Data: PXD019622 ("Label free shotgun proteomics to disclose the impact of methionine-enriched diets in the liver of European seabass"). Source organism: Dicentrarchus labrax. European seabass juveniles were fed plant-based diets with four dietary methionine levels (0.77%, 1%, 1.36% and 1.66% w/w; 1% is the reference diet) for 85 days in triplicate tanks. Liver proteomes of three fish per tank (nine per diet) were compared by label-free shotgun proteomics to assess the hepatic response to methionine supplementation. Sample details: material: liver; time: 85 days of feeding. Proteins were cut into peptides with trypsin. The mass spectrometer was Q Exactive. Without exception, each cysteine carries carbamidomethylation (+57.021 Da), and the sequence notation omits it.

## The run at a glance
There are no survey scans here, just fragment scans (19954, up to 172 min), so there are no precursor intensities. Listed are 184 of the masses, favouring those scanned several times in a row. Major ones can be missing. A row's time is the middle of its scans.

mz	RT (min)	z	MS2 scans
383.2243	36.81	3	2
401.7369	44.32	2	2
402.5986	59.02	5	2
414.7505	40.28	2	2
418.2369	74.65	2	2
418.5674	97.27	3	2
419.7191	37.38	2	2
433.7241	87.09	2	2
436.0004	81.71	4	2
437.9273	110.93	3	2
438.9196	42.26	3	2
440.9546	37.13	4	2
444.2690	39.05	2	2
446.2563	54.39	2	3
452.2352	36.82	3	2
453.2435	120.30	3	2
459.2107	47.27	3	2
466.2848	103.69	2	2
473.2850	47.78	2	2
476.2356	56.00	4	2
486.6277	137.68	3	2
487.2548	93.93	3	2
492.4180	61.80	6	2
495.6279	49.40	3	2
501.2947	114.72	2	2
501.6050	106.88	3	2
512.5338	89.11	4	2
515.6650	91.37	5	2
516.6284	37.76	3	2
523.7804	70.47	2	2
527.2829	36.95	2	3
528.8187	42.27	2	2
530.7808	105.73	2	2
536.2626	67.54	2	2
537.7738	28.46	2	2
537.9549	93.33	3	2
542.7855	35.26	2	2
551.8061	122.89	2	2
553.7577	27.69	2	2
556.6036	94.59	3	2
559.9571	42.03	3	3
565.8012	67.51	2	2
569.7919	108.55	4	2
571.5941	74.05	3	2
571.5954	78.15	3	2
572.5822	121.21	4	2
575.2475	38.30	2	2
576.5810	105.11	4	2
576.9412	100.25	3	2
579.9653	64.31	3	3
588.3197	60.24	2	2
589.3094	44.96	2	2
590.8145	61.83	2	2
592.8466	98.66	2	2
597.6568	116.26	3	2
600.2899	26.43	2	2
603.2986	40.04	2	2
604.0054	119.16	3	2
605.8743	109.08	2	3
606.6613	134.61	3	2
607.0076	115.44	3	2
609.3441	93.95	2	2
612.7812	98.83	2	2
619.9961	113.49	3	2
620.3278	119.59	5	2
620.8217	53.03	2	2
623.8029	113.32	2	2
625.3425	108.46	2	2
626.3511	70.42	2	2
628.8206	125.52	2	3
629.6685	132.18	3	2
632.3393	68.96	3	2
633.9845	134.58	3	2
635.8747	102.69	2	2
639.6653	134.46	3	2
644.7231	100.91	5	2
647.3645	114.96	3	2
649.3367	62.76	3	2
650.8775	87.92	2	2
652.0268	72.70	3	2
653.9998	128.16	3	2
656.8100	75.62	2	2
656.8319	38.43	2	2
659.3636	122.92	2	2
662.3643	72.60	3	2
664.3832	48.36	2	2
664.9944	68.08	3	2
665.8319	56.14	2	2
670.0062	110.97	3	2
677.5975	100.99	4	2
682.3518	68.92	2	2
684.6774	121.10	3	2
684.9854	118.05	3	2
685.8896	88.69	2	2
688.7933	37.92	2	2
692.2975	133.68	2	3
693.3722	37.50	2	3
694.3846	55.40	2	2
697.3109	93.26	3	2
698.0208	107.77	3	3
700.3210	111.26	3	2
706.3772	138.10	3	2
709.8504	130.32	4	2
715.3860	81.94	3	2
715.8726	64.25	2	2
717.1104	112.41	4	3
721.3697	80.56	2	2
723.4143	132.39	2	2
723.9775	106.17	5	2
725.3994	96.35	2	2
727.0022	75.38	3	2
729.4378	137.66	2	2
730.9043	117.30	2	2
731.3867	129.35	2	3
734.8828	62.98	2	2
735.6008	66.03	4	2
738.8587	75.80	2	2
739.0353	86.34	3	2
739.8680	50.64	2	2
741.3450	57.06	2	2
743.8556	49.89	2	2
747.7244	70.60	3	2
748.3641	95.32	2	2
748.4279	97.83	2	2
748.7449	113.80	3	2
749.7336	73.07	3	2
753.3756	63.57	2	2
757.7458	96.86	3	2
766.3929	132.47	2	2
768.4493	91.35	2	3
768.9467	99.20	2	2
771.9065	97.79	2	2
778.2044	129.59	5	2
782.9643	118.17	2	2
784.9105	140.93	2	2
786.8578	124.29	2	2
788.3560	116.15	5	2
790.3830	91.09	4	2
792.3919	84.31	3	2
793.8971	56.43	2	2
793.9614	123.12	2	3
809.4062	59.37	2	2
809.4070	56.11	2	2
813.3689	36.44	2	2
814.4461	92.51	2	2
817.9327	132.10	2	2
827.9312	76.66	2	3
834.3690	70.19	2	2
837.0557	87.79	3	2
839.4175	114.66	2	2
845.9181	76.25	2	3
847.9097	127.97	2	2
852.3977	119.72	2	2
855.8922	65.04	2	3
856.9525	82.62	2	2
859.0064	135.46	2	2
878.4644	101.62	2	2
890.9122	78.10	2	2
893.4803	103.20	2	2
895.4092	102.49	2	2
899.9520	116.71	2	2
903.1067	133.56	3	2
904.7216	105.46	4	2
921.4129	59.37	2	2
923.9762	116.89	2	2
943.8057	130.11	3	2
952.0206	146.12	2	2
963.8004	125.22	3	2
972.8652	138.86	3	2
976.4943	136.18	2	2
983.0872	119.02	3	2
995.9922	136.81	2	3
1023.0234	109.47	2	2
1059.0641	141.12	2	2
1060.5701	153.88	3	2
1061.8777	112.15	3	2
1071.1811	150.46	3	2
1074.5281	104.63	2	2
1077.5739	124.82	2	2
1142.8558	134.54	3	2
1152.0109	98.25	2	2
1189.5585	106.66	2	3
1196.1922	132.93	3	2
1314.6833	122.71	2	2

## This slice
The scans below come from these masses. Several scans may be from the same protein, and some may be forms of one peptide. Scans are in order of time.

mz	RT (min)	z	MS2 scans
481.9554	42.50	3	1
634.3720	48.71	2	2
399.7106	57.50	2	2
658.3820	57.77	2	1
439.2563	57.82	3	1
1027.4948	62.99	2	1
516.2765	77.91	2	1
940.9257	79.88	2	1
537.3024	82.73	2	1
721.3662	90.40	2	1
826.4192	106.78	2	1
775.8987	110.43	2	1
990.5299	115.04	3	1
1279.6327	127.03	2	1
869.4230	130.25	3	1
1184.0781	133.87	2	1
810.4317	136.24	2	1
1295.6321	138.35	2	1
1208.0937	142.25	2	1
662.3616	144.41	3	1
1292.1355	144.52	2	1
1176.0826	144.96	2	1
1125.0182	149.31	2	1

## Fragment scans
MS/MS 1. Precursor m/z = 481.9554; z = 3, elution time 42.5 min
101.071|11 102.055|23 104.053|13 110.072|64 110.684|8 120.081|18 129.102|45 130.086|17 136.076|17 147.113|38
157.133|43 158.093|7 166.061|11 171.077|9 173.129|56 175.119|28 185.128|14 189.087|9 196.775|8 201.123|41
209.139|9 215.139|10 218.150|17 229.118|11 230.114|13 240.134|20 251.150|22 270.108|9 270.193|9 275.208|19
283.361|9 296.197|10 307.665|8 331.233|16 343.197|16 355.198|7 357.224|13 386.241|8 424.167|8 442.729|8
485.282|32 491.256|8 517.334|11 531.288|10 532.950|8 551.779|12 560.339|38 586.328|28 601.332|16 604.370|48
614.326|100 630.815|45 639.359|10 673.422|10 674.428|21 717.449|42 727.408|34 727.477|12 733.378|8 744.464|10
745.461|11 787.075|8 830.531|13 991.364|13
Peak assignments: [(147.113, "y1 +K"), (275.208, "y2 +K"), (517.334, "y4 +LE"), (604.370, "y5 +S"), (717.449, "y6 +L"), (830.531, "y7 +L"), (270.193, "b2 +RI"), (357.224, "b3 +S"), (485.282, "b4 +Q"), (614.326, "b5 +E"), (307.665, "b5^2+"), (727.408, "b6 +L"), (129.102, "y1-H2O"), (130.086, "y1-NH3"), (386.241, "y3-H2O"), (586.328, "a5"), (101.071, "Imm-Q"), (102.055, "Imm-E")]
Proposed peptide: RISQELLSLEKK
Match confidence: secure, 99%
Other candidates: -

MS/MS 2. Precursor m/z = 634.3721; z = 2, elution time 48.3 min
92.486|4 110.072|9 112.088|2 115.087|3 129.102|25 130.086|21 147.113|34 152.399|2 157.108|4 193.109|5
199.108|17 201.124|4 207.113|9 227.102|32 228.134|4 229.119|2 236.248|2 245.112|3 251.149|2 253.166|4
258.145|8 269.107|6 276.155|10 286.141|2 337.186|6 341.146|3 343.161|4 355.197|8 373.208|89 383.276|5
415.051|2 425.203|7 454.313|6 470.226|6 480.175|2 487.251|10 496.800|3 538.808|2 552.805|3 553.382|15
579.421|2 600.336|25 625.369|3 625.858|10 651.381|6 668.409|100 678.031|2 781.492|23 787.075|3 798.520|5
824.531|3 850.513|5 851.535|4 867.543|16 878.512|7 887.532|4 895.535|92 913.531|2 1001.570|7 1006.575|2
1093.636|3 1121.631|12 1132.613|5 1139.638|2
Peak assignments: [(147.113, "y1 +K"), (276.155, "y2 +E"), (373.208, "y3 +P"), (487.251, "y4 +N"), (600.336, "y5 +I"), (383.276, "b3 +RII"), (454.313, "b4 +A"), (553.382, "b5 +V"), (668.409, "b6 +D"), (781.492, "b7 +I"), (895.535, "b8 +N"), (496.800, "b9^2+ +P"), (1121.631, "b10 +E"), (129.102, "y1-H2O"), (130.086, "y1-NH3"), (258.145, "y2-H2O"), (355.197, "y3-H2O"), (470.226, "y4-NH3"), (253.166, "b2-NH3"), (651.381, "b6-NH3"), (878.512, "b8-NH3"), (552.805, "b10-NH3^2+"), (867.543, "a8"), (1093.636, "a10"), (625.369, "p-H2O^2+"), (625.858, "p-NH3^2+"), (199.108, "int(PE-CO)"), (201.124, "int(DI-CO)"), (227.102, "int(PE)"), (228.134, "int(IN)"), (229.119, "int(DI)"), (286.141, "int(AVD)"), (341.146, "int(NPE)"), (343.161, "int(DIN)"), (112.088, "Imm-R-NH3")]
Proposed peptide: RIIAVDINPEK
Match confidence: secure, 99%
Other candidates: -

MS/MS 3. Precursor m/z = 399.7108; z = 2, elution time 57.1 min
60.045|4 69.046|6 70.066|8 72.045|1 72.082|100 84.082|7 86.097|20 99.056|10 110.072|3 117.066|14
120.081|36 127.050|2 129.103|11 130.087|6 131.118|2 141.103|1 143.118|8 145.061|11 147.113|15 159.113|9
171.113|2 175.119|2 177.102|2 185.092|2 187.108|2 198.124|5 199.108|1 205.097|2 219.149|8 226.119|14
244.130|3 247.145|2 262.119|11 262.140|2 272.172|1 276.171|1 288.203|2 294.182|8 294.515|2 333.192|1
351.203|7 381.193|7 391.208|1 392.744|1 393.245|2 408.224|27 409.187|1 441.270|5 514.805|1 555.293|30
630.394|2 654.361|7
Peak assignments: [(147.113, "y1 +K"), (294.182, "y2 +F"), (351.203, "y3 +G"), (408.224, "y4 +G"), (555.293, "y5 +F"), (654.361, "y6 +V"), (145.061, "b2 +GS"), (244.130, "b3 +V"), (129.103, "y1-H2O"), (130.087, "y1-NH3"), (276.171, "y2-H2O"), (333.192, "y3-H2O"), (127.050, "b2-H2O"), (226.119, "b3-H2O"), (117.066, "a2"), (159.113, "int(SV-CO)"), (177.102, "int(FG-CO)"), (187.108, "int(SV)"), (205.097, "int(FG)"), (219.149, "int(VF-CO)"), (247.145, "int(VF)"), (262.119, "int(FGG)"), (409.187, "int(FGGF)"), (60.045, "Imm-S"), (72.082, "Imm-V"), (84.082, "Imm-K-NH3"), (120.081, "Imm-F")]
Proposed peptide: GSVFGGFK
Match confidence: secure, 99%
Other candidates: -

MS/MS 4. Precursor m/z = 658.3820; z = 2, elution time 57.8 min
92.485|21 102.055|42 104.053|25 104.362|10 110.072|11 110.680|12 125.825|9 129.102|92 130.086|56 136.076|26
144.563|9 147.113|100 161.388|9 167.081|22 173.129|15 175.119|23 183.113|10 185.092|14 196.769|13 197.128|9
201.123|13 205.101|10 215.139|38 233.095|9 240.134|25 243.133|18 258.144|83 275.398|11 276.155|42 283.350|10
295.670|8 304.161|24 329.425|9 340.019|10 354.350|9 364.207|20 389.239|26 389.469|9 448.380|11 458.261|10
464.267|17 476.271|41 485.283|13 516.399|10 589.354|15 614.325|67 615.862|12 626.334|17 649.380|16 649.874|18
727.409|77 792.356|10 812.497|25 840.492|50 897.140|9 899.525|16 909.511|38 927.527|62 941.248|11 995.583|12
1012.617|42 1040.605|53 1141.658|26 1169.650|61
Compared with scan 1, this peptide measures about 128.09 Da lighter. Shared peaks include scan 1's b4, b5, b6 and y1. Shifted by that mass: scan 1's y4 to 389.239 (y3 here), y5 to 476.271 (y4 here), y6 to 589.354 (y5 here).
Peak assignments: [(147.113, "y1 +K"), (276.155, "y2 +E"), (389.239, "y3 +L"), (476.271, "y4 +S"), (589.354, "y5 +L"), (485.283, "b4"), (614.325, "b5 +E"), (727.409, "b6 +L"), (364.207, "b6^2+"), (840.492, "b7 +L"), (927.527, "b8 +S"), (464.267, "b8^2+"), (1040.605, "b9 +L"), (1169.650, "b10 +E"), (129.102, "y1-H2O"), (130.086, "y1-NH3"), (258.144, "y2-H2O"), (458.261, "y4-H2O"), (909.511, "b8-H2O"), (812.497, "a7"), (899.525, "a8"), (1012.617, "a9"), (1141.658, "a10"), (649.380, "p-H2O^2+"), (649.874, "p-NH3^2+"), (173.129, "int(IS-CO)"), (183.113, "int(IS-H2O)"), (201.123, "int(IS)"), (215.139, "int(EL-CO)"), (243.133, "int(EL)"), (102.055, "Imm-E")]
Proposed peptide: RISQELLSLEK
Match confidence: secure, 99%
Other candidates: -

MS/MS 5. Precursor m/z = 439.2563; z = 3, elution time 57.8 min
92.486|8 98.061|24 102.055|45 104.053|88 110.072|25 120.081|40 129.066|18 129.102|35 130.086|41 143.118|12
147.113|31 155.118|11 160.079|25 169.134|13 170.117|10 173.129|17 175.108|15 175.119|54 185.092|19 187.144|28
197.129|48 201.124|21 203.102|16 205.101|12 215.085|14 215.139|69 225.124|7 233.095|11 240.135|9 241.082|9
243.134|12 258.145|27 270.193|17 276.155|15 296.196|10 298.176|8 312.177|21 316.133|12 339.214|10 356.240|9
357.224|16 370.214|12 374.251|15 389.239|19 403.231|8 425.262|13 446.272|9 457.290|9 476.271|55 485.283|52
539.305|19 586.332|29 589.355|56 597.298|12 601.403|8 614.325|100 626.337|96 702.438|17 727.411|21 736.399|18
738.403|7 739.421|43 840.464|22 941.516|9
Same neutral mass as scan 4, at another charge and at about the same time. Shared peaks include scan 4's b4, b5, b6, y1, y2, y3, y4 and y5.
Peak assignments: [(147.113, "y1 +K"), (276.155, "y2 +E"), (389.239, "y3 +L"), (476.271, "y4 +S"), (589.355, "y5 +L"), (702.438, "y6 +L"), (270.193, "b2 +RI"), (357.224, "b3 +S"), (485.283, "b4 +Q"), (614.325, "b5 +E"), (727.411, "b6 +L"), (129.102, "y1-H2O"), (130.086, "y1-NH3"), (258.145, "y2-H2O"), (339.214, "b3-H2O"), (597.298, "b5-NH3"), (457.290, "a4"), (586.332, "a5"), (102.055, "Imm-E")]
Proposed peptide: RISQELLSLEK
Match confidence: secure, 99%
Other candidates: -

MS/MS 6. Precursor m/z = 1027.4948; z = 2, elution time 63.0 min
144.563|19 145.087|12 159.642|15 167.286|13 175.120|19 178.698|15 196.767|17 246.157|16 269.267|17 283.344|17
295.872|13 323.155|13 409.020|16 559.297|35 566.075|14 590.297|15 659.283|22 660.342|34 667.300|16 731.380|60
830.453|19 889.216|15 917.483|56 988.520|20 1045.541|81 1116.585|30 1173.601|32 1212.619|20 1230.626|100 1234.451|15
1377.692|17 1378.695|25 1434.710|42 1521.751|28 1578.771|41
Peak assignments: [(175.120, "y1 +R"), (246.157, "y2 +A"), (559.297, "y7"), (660.342, "y8 +T"), (731.380, "y9 +A"), (830.453, "y10 +V"), (917.483, "y11 +S"), (988.520, "y12 +A"), (1045.541, "y13 +G"), (1116.585, "y14 +A"), (1173.601, "y15 +G"), (1230.626, "y16 +G"), (1377.692, "y17 +F"), (1434.710, "y18 +G"), (1521.751, "y19 +S"), (1578.771, "y20 +G"), (1212.619, "y16-H2O"), (659.283, "b8-H2O"), (1378.695, "y17 M+1")]
Proposed peptide: LSSGMGSGFGGAGASVATGGGAAAR
Match confidence: secure, 99%
Other candidates: -

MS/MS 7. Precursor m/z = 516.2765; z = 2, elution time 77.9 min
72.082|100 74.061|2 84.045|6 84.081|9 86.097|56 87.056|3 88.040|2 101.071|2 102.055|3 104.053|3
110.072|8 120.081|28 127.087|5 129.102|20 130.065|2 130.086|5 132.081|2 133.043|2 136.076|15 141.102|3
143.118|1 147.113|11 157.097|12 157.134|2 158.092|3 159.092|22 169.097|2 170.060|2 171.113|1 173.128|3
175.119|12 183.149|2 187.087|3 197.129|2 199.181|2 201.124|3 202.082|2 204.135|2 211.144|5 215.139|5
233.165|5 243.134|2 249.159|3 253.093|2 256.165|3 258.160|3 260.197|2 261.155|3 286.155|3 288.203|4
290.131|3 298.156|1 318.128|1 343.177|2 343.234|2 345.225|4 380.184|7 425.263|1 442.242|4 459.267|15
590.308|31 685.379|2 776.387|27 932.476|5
Peak assignments: [(175.119, "y1 +R"), (288.203, "y2 +L"), (345.225, "y3 +G"), (459.267, "y4 +N"), (590.308, "y5 +M"), (776.387, "y6 +W"), (932.476, "y8 +GV"), (157.097, "b2 +VG"), (256.165, "b3 +V"), (442.242, "b4 +W"), (158.092, "y1-NH3"), (380.184, "y6-NH3^2+"), (129.102, "a2"), (143.118, "int(GL-CO)"), (171.113, "int(GL)"), (258.160, "int(VW-CO)"), (286.155, "int(VW)"), (290.131, "int(WM-CO)"), (318.128, "int(WM)"), (343.177, "int(GVW)"), (72.082, "Imm-V"), (86.097, "Imm-L/I"), (87.056, "Imm-N"), (104.053, "Imm-M"), (159.092, "Imm-W")]
Proposed peptide: VGVWMNGLR
Match confidence: secure, 99%
Other candidates: -

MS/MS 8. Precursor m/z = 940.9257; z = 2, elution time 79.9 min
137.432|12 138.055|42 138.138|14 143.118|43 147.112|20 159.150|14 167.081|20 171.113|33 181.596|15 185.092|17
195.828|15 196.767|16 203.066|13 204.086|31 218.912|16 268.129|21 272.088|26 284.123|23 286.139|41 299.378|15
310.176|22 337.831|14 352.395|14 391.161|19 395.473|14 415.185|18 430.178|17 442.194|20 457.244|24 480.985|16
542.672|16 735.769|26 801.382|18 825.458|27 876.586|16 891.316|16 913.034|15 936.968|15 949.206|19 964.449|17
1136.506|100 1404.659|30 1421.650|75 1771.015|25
Peak assignments: [(147.112, "y1 +K"), (310.176, "y2 +Y"), (457.244, "y3 +F"), (1136.506, "y9"), (1421.650, "y12 +PST"), (171.113, "b2 +AV"), (286.139, "b3 +D"), (268.129, "b3-H2O"), (442.194, "b5-H2O"), (143.118, "a2"), (430.178, "int(PSMN)")]
Proposed peptide: AVDSSPSTPSMNSYFYK
Match confidence: probable, 90%
Other candidates: -

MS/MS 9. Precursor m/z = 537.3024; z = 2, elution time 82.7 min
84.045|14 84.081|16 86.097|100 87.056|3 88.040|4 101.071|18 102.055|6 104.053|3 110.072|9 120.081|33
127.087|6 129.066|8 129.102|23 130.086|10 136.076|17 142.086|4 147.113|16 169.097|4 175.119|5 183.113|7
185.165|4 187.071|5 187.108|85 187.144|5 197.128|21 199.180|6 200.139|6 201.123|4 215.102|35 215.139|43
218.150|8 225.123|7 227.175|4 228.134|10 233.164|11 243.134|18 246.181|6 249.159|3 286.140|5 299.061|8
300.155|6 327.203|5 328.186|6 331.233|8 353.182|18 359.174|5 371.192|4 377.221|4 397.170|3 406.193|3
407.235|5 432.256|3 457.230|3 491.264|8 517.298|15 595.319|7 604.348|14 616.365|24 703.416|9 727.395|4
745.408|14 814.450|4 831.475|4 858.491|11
Peak assignments: [(147.113, "y1 +K"), (246.181, "y2 +V"), (377.221, "y3 +M"), (491.264, "y4 +N"), (604.348, "y5 +L"), (703.416, "y6 +V"), (831.475, "y7 +Q"), (243.134, "b2 +EI"), (371.192, "b3 +Q"), (129.102, "y1-H2O"), (130.086, "y1-NH3"), (814.450, "y7-NH3"), (225.123, "b2-H2O"), (353.182, "b3-H2O"), (102.055, "a1"), (215.139, "a2"), (327.203, "int(VLN)"), (359.174, "int(LNM)"), (84.045, "Imm-E-H2O"), (84.081, "Imm-K-NH3"), (86.097, "Imm-L/I"), (87.056, "Imm-N"), (101.071, "Imm-Q"), (104.053, "Imm-M")]
Proposed peptide: EIQVLNMVK
Match confidence: secure, 99%
Other candidates: -

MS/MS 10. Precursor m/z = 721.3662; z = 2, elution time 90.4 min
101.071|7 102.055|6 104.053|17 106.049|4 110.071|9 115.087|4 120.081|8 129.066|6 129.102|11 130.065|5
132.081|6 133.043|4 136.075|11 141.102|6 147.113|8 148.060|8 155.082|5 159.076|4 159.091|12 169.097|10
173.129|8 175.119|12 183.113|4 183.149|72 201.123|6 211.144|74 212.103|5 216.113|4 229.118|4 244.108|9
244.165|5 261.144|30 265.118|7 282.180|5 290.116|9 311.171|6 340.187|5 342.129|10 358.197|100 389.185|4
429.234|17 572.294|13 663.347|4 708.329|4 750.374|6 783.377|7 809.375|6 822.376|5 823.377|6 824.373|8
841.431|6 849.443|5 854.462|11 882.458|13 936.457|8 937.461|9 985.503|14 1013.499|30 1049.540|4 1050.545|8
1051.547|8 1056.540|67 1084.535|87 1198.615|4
Peak assignments: [(148.060, "y1 +E"), (261.144, "y2 +L"), (358.197, "y3 +P"), (429.234, "y4 +A"), (1198.615, "y11"), (244.108, "b2 +GW"), (572.294, "b5 +ATR"), (882.458, "b8 +PNV"), (1013.499, "b9 +M"), (1084.535, "b10 +A"), (340.187, "y3-H2O"), (216.113, "a2"), (854.462, "a8"), (985.503, "a9"), (1056.540, "a10"), (141.102, "int(AP-CO)"), (169.097, "int(AP)"), (183.149, "int(PL-CO)"), (211.144, "int(PL)"), (212.103, "int(PN)"), (282.180, "int(APL)"), (311.171, "int(PNV)"), (102.055, "Imm-E"), (104.053, "Imm-M"), (159.091, "Imm-W")]
Proposed peptide: GWATRPNVMAPLE
Match confidence: secure, 99%
Other candidates: -

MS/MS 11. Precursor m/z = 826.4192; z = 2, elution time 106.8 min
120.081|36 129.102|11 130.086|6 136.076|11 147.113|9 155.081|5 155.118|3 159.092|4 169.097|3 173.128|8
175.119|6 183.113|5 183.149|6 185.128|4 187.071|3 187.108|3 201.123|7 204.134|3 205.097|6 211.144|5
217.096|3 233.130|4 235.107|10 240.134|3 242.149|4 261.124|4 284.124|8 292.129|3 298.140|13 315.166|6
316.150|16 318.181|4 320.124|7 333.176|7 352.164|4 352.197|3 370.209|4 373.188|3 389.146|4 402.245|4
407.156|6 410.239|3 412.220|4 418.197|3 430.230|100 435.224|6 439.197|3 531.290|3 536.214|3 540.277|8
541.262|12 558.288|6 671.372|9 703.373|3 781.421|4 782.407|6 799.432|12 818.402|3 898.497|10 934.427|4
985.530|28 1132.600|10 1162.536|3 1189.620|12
Peak assignments: [(147.113, "y1 +K"), (333.176, "y3 +GE"), (430.230, "y4 +P"), (558.288, "y5 +Q"), (671.372, "y6 +L"), (799.432, "y7 +Q"), (898.497, "y8 +V"), (985.530, "y9 +S"), (1132.600, "y10 +F"), (1189.620, "y11 +G"), (201.123, "b2 +LS"), (316.150, "b3 +D"), (129.102, "y1-H2O"), (130.086, "y1-NH3"), (315.166, "y3-H2O"), (412.220, "y4-H2O"), (540.277, "y5-H2O"), (541.262, "y5-NH3"), (781.421, "y7-H2O"), (782.407, "y7-NH3"), (183.113, "b2-H2O"), (298.140, "b3-H2O"), (173.128, "a2"), (155.081, "int(PG)"), (169.097, "int(SV-H2O)"), (187.071, "int(GE)"), (187.108, "int(SV)"), (205.097, "int(FG)"), (217.096, "int(FS-H2O)"), (235.107, "int(FS)"), (242.149, "int(QL)"), (284.124, "int(PGE)"), (292.129, "int(GFS)"), (320.124, "int(DFG)"), (352.164, "int(FGF)"), (370.209, "int(QLQ)"), (407.156, "int(SDFG)"), (439.197, "int(FGFS)"), (120.081, "Imm-F")]
Proposed peptide: LSDFGFSVQLQPGEK
Match confidence: secure, 98%
Other candidates: -

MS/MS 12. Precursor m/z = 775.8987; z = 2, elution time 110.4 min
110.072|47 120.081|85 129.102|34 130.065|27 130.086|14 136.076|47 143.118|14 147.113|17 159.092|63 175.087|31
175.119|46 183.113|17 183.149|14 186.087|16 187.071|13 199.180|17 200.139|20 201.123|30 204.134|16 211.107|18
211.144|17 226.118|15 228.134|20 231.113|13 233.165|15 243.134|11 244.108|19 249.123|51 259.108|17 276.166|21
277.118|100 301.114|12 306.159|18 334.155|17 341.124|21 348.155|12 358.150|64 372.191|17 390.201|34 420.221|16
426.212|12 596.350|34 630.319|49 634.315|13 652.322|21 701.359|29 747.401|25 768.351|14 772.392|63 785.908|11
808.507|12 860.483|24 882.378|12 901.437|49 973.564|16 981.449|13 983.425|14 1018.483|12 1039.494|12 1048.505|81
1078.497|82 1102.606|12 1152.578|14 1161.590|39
Peak assignments: [(175.119, "y1 +R"), (420.221, "y4 +TSG"), (634.315, "y6 +VD"), (747.401, "y7 +I"), (860.483, "y8 +I"), (973.564, "y9 +I"), (1102.606, "y10 +E"), (187.071, "b2 +GE"), (301.114, "b3 +N"), (120.081, "Imm-F")]
Proposed peptide: GENFEIIIVDTSGR isolated at M+1
Match confidence: probable, 90%
Other candidates: -

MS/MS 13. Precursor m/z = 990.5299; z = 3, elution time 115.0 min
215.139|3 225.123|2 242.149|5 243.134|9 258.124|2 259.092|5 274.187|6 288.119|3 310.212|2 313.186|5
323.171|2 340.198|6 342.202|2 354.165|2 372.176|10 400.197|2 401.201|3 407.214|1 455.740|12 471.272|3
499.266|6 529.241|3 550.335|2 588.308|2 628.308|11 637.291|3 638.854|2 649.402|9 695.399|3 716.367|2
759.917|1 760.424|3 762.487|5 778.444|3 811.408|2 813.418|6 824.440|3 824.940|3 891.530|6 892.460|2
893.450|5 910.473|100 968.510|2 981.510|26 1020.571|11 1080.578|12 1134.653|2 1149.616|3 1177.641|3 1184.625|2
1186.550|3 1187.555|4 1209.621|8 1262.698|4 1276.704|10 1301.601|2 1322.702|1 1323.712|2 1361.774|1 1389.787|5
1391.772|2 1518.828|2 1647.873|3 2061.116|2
Peak assignments: [(274.187, "y2 +VR"), (588.308, "y5 +ANE"), (716.367, "y6 +Q"), (813.418, "y7 +P"), (407.214, "y7^2+"), (910.473, "y8 +P"), (455.740, "y8^2+"), (981.510, "y9 +A"), (1080.578, "y10 +V"), (1209.621, "y11 +E"), (1322.702, "y12 +I"), (242.149, "b3 +AAV"), (313.186, "b4 +A"), (499.266, "b5 +W"), (628.308, "b6 +E"), (1177.641, "b11"), (1276.704, "b12 +V"), (638.854, "b12^2+"), (1389.787, "b13 +I"), (695.399, "b13^2+"), (1518.828, "b14 +E"), (759.917, "b14^2+"), (1647.873, "b15 +E"), (824.440, "b15^2+"), (892.460, "y8-H2O"), (893.450, "y8-NH3"), (471.272, "a5"), (215.139, "int(IE-CO)"), (225.123, "int(IE-H2O)"), (243.134, "int(IE)"), (258.124, "int(AW)"), (259.092, "int(EE)"), (310.212, "int(PLV)"), (323.171, "int(PPQ)"), (340.198, "int(PNK)"), (342.202, "int(VIE)"), (354.165, "int(IEE-H2O)"), (372.176, "int(IEE)"), (550.335, "int(PNKPL)"), (637.291, "int(PPQANE)"), (649.402, "int(PNKPLV)"), (824.940, "b15^2+ M+1"), (1323.712, "y12 M+1")]
Proposed peptide: AAVAWEPNKPLVIEEIEVAPPQANEVR
Match confidence: secure, 99%
Other candidates: -

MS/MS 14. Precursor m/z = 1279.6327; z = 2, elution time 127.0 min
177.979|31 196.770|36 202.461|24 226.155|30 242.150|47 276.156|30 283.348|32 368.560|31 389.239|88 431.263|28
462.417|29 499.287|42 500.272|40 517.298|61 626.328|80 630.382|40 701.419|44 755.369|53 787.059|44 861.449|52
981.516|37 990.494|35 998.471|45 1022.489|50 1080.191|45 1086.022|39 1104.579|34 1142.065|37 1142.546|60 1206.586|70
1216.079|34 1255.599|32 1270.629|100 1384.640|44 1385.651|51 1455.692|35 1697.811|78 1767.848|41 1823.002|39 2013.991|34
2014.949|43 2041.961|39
Peak assignments: [(276.156, "y2 +EK"), (389.239, "y3 +L"), (517.298, "y4 +Q"), (630.382, "y5 +L"), (701.419, "y6 +A"), (861.449, "y7 +C"), (990.494, "y8 +E"), (226.155, "b2 +KP"), (626.328, "b5 +ERD"), (755.369, "b6 +E"), (998.471, "b8 +WG"), (1255.599, "b11 +SGI"), (1384.640, "b12 +E"), (1455.692, "b13 +A"), (1697.811, "b15 +LE"), (2041.961, "b18 +CAL"), (1142.065, "b20^2+ +QL"), (1206.586, "b21^2+ +E"), (499.287, "y4-H2O"), (500.272, "y4-NH3"), (1270.629, "p-H2O^2+"), (242.150, "int(LQ)"), (1385.651, "b12 M+1")]
Proposed peptide: KPERDEWGSGIEALECALQLEK
Match confidence: secure, 99%
Other candidates: -

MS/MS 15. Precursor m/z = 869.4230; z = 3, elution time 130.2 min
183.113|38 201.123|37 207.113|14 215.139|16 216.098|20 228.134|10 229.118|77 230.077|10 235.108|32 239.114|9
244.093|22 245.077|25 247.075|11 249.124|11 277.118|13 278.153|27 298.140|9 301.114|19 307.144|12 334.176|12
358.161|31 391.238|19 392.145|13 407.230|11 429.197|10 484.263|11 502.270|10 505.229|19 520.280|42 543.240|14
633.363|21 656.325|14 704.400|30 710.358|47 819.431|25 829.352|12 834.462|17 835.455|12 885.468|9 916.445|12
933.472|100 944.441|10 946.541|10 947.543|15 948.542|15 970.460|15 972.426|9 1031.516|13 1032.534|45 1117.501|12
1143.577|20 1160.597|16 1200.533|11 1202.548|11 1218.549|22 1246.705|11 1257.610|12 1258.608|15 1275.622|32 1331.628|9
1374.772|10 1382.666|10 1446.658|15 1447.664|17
Peak assignments: [(278.153, "y2 +MK"), (391.238, "y3 +L"), (520.280, "y4 +E"), (633.363, "y5 +I"), (704.400, "y6 +A"), (819.431, "y7 +D"), (933.472, "y8 +N"), (1032.534, "y9 +V"), (1160.597, "y10 +Q"), (1275.622, "y11 +D"), (944.441, "y16^2+"), (229.118, "b2 +LD"), (358.161, "b3 +E"), (505.229, "b4 +F"), (970.460, "b8"), (1117.501, "b9 +M(+15.99)"), (1218.549, "b10 +T"), (1331.628, "b11 +L"), (1446.658, "b12 +D"), (502.270, "y4-H2O"), (916.445, "y8-NH3"), (1143.577, "y10-NH3"), (1257.610, "y11-H2O"), (1258.608, "y11-NH3"), (1200.533, "b10-H2O"), (1382.666, "b12-CH4SO"), (201.123, "a2"), (215.139, "int(IT)"), (216.098, "int(DQ-CO)"), (228.134, "int(QV)"), (230.077, "int(ND)"), (239.114, "int(TH)"), (244.093, "int(DQ)"), (245.077, "int(DE)"), (249.124, "int(EF-CO)"), (277.118, "int(EF)"), (301.114, "int(NDA)"), (392.145, "int(DEF)"), (429.197, "int(DAIE)"), (1447.664, "b12 M+1")]
Proposed peptide: LDEFITHNM(+15.99)TLDQVNDAIELMK
Match confidence: secure, 99%
Other candidates: -

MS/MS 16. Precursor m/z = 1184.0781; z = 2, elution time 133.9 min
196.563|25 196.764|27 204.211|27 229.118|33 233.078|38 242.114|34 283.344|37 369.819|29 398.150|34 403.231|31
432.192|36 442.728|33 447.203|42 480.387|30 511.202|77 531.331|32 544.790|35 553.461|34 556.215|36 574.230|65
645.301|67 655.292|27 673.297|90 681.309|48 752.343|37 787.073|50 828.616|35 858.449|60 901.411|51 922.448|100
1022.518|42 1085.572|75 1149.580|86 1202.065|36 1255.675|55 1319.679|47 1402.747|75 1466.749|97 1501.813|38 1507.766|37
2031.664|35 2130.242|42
Peak assignments: [(511.202, "y4"), (681.309, "y6 +AV"), (752.343, "y7 +A"), (922.448, "y9 +GL"), (1149.580, "y12 +GAV"), (1319.679, "y14 +GL"), (1466.749, "y15 +F"), (229.118, "b2 +VE"), (901.411, "b9"), (447.203, "y4-CH4SO"), (858.449, "y9-CH4SO"), (1085.572, "y12-CH4SO"), (1402.747, "y15-CH4SO"), (1501.813, "y16-CH4SO"), (242.114, "int(PGS)"), (432.192, "int(TCAV)"), (574.230, "int(PGSTCA)")]
Proposed peptide: VEPGSTCAVFGLGAVGLAAVM(+15.99)GCK
Match confidence: probable, 90%
Other candidates: -

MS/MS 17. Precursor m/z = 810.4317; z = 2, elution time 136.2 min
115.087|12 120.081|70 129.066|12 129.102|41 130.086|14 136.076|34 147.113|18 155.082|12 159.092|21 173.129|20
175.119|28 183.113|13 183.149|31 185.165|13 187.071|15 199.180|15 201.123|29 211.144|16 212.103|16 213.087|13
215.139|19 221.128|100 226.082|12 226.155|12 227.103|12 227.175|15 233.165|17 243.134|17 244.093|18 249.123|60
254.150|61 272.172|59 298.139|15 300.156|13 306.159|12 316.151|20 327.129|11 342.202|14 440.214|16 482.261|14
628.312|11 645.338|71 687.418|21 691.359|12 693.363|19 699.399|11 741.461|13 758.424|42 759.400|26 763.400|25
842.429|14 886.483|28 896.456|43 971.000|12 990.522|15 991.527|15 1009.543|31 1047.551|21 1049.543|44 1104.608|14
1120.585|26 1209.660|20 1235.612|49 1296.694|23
Peak assignments: [(175.119, "y1 +R"), (306.159, "y2 +M"), (645.338, "y5 +PEI"), (758.424, "y6 +L"), (886.483, "y7 +Q"), (1049.543, "y8 +Y"), (1120.585, "y9 +A"), (1235.612, "y10 +D"), (628.312, "y5-NH3"), (254.150, "b3-H2O"), (482.261, "b5-H2O"), (1296.694, "b12-H2O"), (300.156, "int(LDA)"), (342.202, "int(LLD)"), (136.076, "Imm-Y")]
Proposed peptide: ASLLDAYQLPEIMR
Match confidence: probable, 90%
Other candidates: -

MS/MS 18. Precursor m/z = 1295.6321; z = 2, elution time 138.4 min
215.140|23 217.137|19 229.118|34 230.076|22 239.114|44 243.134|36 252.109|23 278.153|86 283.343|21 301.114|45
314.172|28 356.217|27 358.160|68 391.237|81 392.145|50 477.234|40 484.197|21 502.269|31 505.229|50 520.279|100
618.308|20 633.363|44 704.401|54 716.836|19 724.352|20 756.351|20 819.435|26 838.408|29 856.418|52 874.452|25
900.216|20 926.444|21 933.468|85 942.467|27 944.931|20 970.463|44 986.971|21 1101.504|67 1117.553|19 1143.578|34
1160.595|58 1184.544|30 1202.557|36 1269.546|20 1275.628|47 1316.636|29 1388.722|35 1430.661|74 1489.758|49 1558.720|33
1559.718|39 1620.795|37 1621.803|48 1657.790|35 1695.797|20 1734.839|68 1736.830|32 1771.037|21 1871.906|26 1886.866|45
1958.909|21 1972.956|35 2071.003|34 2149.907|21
Against scan 15, the neutral mass is about 16.00 Da lighter. Recurring here: that scan's y3, y4, y5, y6, y7, y8, y10 and y11. Shifted by that mass: scan 15's b9 to 1101.504, b10 to 1202.557, b12 to 1430.661.
Peak assignments: [(278.153, "y2 +MK"), (391.237, "y3 +L"), (520.279, "y4 +E"), (633.363, "y5 +I"), (704.401, "y6 +A"), (819.435, "y7 +D"), (933.468, "y8 +N"), (1160.595, "y10 +QV"), (1275.628, "y11 +D"), (1489.758, "y13 +TL"), (1620.795, "y14 +M"), (1734.839, "y15 +N"), (1871.906, "y16 +H"), (1972.956, "y17 +T"), (986.971, "y17^2+"), (229.118, "b2 +LD"), (358.160, "b3 +E"), (505.229, "b4 +F"), (618.308, "b5 +I"), (856.418, "b7 +TH"), (970.463, "b8 +N"), (1101.504, "b9 +M"), (1202.557, "b10 +T"), (1430.661, "b12 +LD"), (1558.720, "b13 +Q"), (1657.790, "b14 +V"), (1886.866, "b16 +ND"), (502.269, "y4-H2O"), (1143.578, "y10-NH3"), (838.408, "b7-H2O"), (1184.544, "b10-H2O"), (477.234, "a4"), (942.467, "a8"), (215.140, "int(IT)"), (230.076, "int(ND)"), (239.114, "int(TH)"), (243.134, "int(IE)"), (252.109, "int(HN)"), (301.114, "int(NDA)"), (314.172, "int(AIE)"), (356.217, "int(IEL)"), (392.145, "int(DEF)"), (484.197, "int(THNM)"), (1559.718, "b13 M+1"), (1621.803, "y14 M+1")]
Proposed peptide: LDEFITHNMTLDQVNDAIELMK
Match confidence: secure, 99%
Other candidates: -

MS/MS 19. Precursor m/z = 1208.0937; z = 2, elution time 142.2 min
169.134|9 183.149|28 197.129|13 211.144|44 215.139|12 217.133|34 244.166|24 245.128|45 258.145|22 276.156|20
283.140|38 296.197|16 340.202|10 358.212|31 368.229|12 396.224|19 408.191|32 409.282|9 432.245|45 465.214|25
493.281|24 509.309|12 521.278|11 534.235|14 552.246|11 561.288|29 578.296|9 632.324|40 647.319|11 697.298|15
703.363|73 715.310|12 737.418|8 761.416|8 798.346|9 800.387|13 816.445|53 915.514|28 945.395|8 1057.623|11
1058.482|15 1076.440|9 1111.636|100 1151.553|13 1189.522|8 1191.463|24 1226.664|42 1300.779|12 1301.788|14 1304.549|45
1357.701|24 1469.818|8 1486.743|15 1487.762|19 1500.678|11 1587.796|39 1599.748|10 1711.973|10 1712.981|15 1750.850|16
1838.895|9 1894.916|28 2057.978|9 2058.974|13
Peak assignments: [(276.156, "y2 +EK"), (432.245, "y4 +GV"), (561.288, "y5 +E"), (632.324, "y6 +A"), (703.363, "y7 +A"), (816.445, "y8 +I"), (915.514, "y9 +V"), (1111.636, "y11 +PV"), (1226.664, "y12 +D"), (1357.701, "y13 +M"), (1486.743, "y14 +E"), (1587.796, "y15 +T"), (1750.850, "y16 +Y"), (1894.916, "y18 +GS"), (2057.978, "y19 +Y"), (1151.553, "y21^2+ +PF"), (211.144, "b2 +IP"), (358.212, "b3 +F"), (521.278, "b4 +Y"), (578.296, "b5 +G"), (1058.482, "b9"), (1189.522, "b10 +M"), (1304.549, "b11 +D"), (1500.678, "b13 +PV"), (1599.748, "b14 +V"), (258.145, "y2-H2O"), (340.202, "b3-H2O"), (647.319, "b6-H2O"), (183.149, "a2"), (493.281, "a4"), (169.134, "int(PV-CO)"), (197.129, "int(PV)"), (217.133, "int(PF-CO)"), (245.128, "int(PF)"), (296.197, "int(PVV)"), (408.191, "int(PFY)"), (409.282, "int(PVVI)"), (465.214, "int(PFYG)"), (552.246, "int(PFYGS)"), (715.310, "int(PFYGSY)"), (2058.974, "y19 M+1")]
Proposed peptide: IPFYGSYTEMDPVVIAAEGVEK
Match confidence: secure, 99%
Other candidates: -

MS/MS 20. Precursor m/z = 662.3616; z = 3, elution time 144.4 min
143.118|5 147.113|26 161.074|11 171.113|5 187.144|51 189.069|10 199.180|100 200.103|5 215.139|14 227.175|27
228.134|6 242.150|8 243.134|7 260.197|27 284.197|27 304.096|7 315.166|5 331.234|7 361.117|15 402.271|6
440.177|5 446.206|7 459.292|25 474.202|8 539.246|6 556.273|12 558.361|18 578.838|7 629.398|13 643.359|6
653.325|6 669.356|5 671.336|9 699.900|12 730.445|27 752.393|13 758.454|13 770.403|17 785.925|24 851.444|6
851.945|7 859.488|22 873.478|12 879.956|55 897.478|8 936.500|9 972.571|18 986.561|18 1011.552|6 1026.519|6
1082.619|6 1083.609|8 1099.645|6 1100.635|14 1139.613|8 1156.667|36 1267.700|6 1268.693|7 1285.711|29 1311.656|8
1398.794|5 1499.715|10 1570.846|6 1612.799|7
Peak assignments: [(147.113, "y1 +K"), (260.197, "y2 +L"), (758.454, "y6"), (873.478, "y7 +D"), (986.561, "y8 +I"), (1099.645, "y9 +L"), (1156.667, "y10 +G"), (578.838, "y10^2+"), (1285.711, "y11 +E"), (643.359, "y11^2+"), (1398.794, "y12 +I"), (699.900, "y12^2+"), (1570.846, "y14 +GD"), (785.925, "y14^2+"), (851.444, "y15^2+ +M"), (879.956, "y16^2+ +G"), (936.500, "y17^2+ +L"), (227.175, "b2 +LL"), (284.197, "b3 +G"), (1082.619, "y9-NH3"), (1267.700, "y11-H2O"), (1268.693, "y11-NH3"), (199.180, "a2"), (143.118, "int(LG-CO)"), (161.074, "int(GM-CO)"), (171.113, "int(LG)"), (189.069, "int(GM)"), (215.139, "int(IE-CO)"), (243.134, "int(IE)"), (304.096, "int(MGD)"), (361.117, "int(GMGD)"), (851.945, "y15^2+ M+1")]
Proposed peptide: LLGMGDIEGLIDRVNELK
Match confidence: secure, 99%
Other candidates: -

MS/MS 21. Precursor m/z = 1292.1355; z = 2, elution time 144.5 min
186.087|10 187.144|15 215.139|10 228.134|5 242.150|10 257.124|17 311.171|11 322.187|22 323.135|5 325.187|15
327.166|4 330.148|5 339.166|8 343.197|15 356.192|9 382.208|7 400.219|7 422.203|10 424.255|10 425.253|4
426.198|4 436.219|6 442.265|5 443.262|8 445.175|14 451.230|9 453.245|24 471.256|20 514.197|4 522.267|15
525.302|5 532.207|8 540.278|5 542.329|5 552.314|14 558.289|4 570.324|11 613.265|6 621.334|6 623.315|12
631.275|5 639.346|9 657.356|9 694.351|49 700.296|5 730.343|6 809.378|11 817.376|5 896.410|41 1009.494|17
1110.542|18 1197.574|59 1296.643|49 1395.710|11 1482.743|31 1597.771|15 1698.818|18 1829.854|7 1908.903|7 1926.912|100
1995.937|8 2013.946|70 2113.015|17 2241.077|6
Peak assignments: [(322.187, "y2 +FR"), (451.230, "y3 +E"), (522.267, "y4 +A"), (623.315, "y5 +T"), (694.351, "y6 +A"), (809.378, "y7 +D"), (896.410, "y8 +S"), (1009.494, "y9 +I"), (1110.542, "y10 +T"), (1197.574, "y11 +S"), (1296.643, "y12 +V"), (1395.710, "y13 +V"), (1482.743, "y14 +S"), (1597.771, "y15 +D"), (1698.818, "y16 +T"), (1829.854, "y17 +M"), (1926.912, "y18 +P"), (2013.946, "y19 +S"), (2113.015, "y20 +V"), (2241.077, "y22 +GA"), (215.139, "b2 +TL"), (343.197, "b3 +Q"), (400.219, "b4 +G"), (471.256, "b5 +A"), (570.324, "b6 +V"), (657.356, "b7 +S"), (1908.903, "y18-H2O"), (1995.937, "y19-H2O"), (325.187, "b3-H2O"), (382.208, "b4-H2O"), (453.245, "b5-H2O"), (552.314, "b6-H2O"), (639.346, "b7-H2O"), (187.144, "a2"), (443.262, "a5"), (542.329, "a6"), (186.087, "int(QG)"), (228.134, "int(GAV)"), (242.150, "int(LQ)"), (257.124, "int(QGA)"), (330.148, "int(PMT)"), (356.192, "int(QGAV)"), (445.175, "int(PMTD)"), (532.207, "int(PMTDS)"), (631.275, "int(PMTDSV)")]
Proposed peptide: TLQGAVSPMTDSVVSTISDATAEFR
Match confidence: secure, 99%
Other candidates: -

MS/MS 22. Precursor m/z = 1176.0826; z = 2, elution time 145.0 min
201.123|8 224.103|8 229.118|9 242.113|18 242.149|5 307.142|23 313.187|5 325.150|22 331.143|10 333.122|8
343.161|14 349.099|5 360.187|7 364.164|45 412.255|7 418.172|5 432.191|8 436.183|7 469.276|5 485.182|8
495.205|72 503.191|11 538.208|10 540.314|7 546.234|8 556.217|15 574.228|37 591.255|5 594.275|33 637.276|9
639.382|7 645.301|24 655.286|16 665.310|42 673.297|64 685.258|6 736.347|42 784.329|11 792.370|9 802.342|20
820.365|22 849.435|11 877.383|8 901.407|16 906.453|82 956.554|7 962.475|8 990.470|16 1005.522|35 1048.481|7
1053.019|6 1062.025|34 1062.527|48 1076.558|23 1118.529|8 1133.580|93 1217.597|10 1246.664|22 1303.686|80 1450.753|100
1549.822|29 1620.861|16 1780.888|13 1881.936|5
Compared with scan 16, this peptide measures about 15.99 Da lighter. Shared peaks include scan 16's b2 and b9. Moved by the same mass: that scan's y4 to 495.205, y6 to 665.310, y7 to 736.347, y9 to 906.453, y12 to 1133.580.
Peak assignments: [(307.142, "y2 +CK"), (364.164, "y3 +G"), (495.205, "y4 +M"), (594.275, "y5 +V"), (665.310, "y6 +A"), (736.347, "y7 +A"), (849.435, "y8 +L"), (906.453, "y9 +G"), (1005.522, "y10 +V"), (1076.558, "y11 +A"), (1133.580, "y12 +G"), (1246.664, "y13 +L"), (1303.686, "y14 +G"), (1450.753, "y15 +F"), (1549.822, "y16 +V"), (1620.861, "y17 +A"), (1780.888, "y18 +C"), (1881.936, "y19 +T"), (1062.025, "y22^2+ +PGS"), (229.118, "b2 +VE"), (802.342, "b8"), (901.407, "b9 +V"), (1048.481, "b10 +F"), (1053.019, "y22-H2O^2+"), (784.329, "b8-H2O"), (201.123, "a2"), (224.103, "int(PGS-H2O)"), (242.113, "int(PGS)"), (242.149, "int(LGA)"), (313.187, "int(GLAA)"), (331.143, "int(CAV)"), (333.122, "int(TCA)"), (343.161, "int(PGST)"), (349.099, "int(MGC)"), (432.191, "int(TCAV)"), (503.191, "int(PGSTC)"), (574.228, "int(PGSTCA)"), (1062.527, "y22^2+ M+1")]
Proposed peptide: VEPGSTCAVFGLGAVGLAAVMGCK
Match confidence: secure, 99%
Other candidates: -

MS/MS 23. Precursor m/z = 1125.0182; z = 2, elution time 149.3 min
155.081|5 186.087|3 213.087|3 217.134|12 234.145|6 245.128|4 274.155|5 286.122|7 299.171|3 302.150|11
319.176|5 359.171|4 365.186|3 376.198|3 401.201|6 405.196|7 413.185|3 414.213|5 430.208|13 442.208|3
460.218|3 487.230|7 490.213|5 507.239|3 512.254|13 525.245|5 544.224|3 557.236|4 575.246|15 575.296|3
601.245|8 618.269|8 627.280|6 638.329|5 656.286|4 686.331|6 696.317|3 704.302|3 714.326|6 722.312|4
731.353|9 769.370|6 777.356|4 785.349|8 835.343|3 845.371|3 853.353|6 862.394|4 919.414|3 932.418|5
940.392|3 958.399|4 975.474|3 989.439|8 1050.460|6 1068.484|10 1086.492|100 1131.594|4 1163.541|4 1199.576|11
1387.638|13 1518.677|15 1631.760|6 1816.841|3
Peak assignments: [(234.145, "y2 +SK"), (365.186, "y3 +M"), (512.254, "y4 +F"), (627.280, "y5 +D"), (785.349, "y7 +GT"), (932.418, "y8 +F"), (989.439, "y9 +G"), (1086.492, "y10 +P"), (1199.576, "y11 +I"), (1387.638, "y13 +GM"), (1518.677, "y14 +M"), (1631.760, "y15 +I"), (1816.841, "y17 +GQ"), (286.122, "b3 +MGP"), (490.213, "b5 +FG"), (618.269, "b6 +Q"), (731.353, "b7 +I"), (862.394, "b8 +M"), (919.414, "b9 +G"), (1050.460, "b10 +M"), (1163.541, "b11 +I"), (1068.484, "y10-H2O"), (601.245, "b6-NH3"), (714.326, "b7-NH3"), (845.371, "b8-NH3"), (155.081, "int(GP)"), (186.087, "int(GQ)"), (217.134, "int(PF-CO)"), (245.128, "int(PF)"), (299.171, "int(GQI)"), (302.150, "int(GPF)"), (359.171, "int(GPFG)"), (430.208, "int(PFGQ)"), (460.218, "int(PGFGT)"), (575.246, "int(PGFGTD)")]
Proposed peptide: MGPFGQIMGMIPGFGTDFMSK
Match confidence: secure, 99%
Other candidates: -

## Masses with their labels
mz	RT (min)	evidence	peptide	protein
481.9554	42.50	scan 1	RISQELLSLEKK	Peroxiredoxin-like 2A (E6ZHX8)
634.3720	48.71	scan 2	RIIAVDINPEK	Enoyl reductase (ER) domain-containing protein (A0A8P4G658)
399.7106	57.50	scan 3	GSVFGGFK	Enoyl reductase (ER) domain-containing protein (A0A8P4G658)
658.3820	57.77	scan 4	RISQELLSLEK	Peroxiredoxin-like 2A (E6ZHX8)
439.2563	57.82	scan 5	RISQELLSLEK	Peroxiredoxin-like 2A (E6ZHX8)
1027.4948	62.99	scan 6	LSSGMGSGFGGAGASVATGGGAAAR	Keratin 18b (A0A8C4E1D4) (or a close relative)
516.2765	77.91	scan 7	VGVWMNGLR	Peroxiredoxin-like 2A (E6ZHX8)
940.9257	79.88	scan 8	AVDSSPSTPSMNSYFYK	vac14
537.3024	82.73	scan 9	EIQVLNMVK	PHKG2
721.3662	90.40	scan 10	GWATRPNVMAPLE	Enoyl reductase (ER) domain-containing protein (A0A8P4G658)
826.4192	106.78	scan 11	LSDFGFSVQLQPGEK	PHKG2
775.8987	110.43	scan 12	GENFEIIIVDTSGR isolated at M+1	srp54
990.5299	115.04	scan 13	AAVAWEPNKPLVIEEIEVAPPQANEVR	Enoyl reductase (ER) domain-containing protein (A0A8P4G658)
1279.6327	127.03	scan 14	KPERDEWGSGIEALECALQLEK	Ferritin (A0A8C4I394)
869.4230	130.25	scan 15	LDEFITHNM(+15.99)TLDQVNDAIELMK	Enoyl reductase (ER) domain-containing protein (A0A8P4G658)
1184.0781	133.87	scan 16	VEPGSTCAVFGLGAVGLAAVM(+15.99)GCK	Enoyl reductase (ER) domain-containing protein (A0A8P4G658)
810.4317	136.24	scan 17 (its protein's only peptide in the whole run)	ASLLDAYQLPEIMR	dhx36 (rests on one peptide)
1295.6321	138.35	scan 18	LDEFITHNMTLDQVNDAIELMK	Enoyl reductase (ER) domain-containing protein (A0A8P4G658)
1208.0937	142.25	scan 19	IPFYGSYTEMDPVVIAAEGVEK	srp54
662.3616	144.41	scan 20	LLGMGDIEGLIDRVNELK	srp54
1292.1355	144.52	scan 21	TLQGAVSPMTDSVVSTISDATAEFR	Apolipoprotein A-I (A0A8P4GDQ8)
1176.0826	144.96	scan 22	VEPGSTCAVFGLGAVGLAAVMGCK	Enoyl reductase (ER) domain-containing protein (A0A8P4G658)
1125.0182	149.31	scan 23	MGPFGQIMGMIPGFGTDFMSK	srp54

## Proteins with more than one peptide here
- Scans 1, 4, 5 and 7: 3 peptides of Peroxiredoxin-like 2A (DLA_Ib05040, E6ZHX8). These scans cover residues 149-157 and 211-222 of its 222 residues.
- Scans 2, 3, 10, 13, 15, 16, 18 and 22: 6 peptides of Enoyl reductase (ER) domain-containing protein (A0A8P4G658). These scans cover residues 45-71, 149-161, 223-246, 252-262, 349-356 and 375-396 of its 410 residues.
- Scans 9 and 11: 2 peptides of phosphorylase kinase (PHKG2, E6ZGV3). These scans cover residues 77-85 and 169-183 of its 390 residues.
- Scans 12, 19, 20 and 23: 4 peptides of Signal recognition particle 54 kDa protein (srp54, A0A8C4NPV1). These scans cover residues 161-182, 185-198, 298-315 and 346-366 of its 508 residues.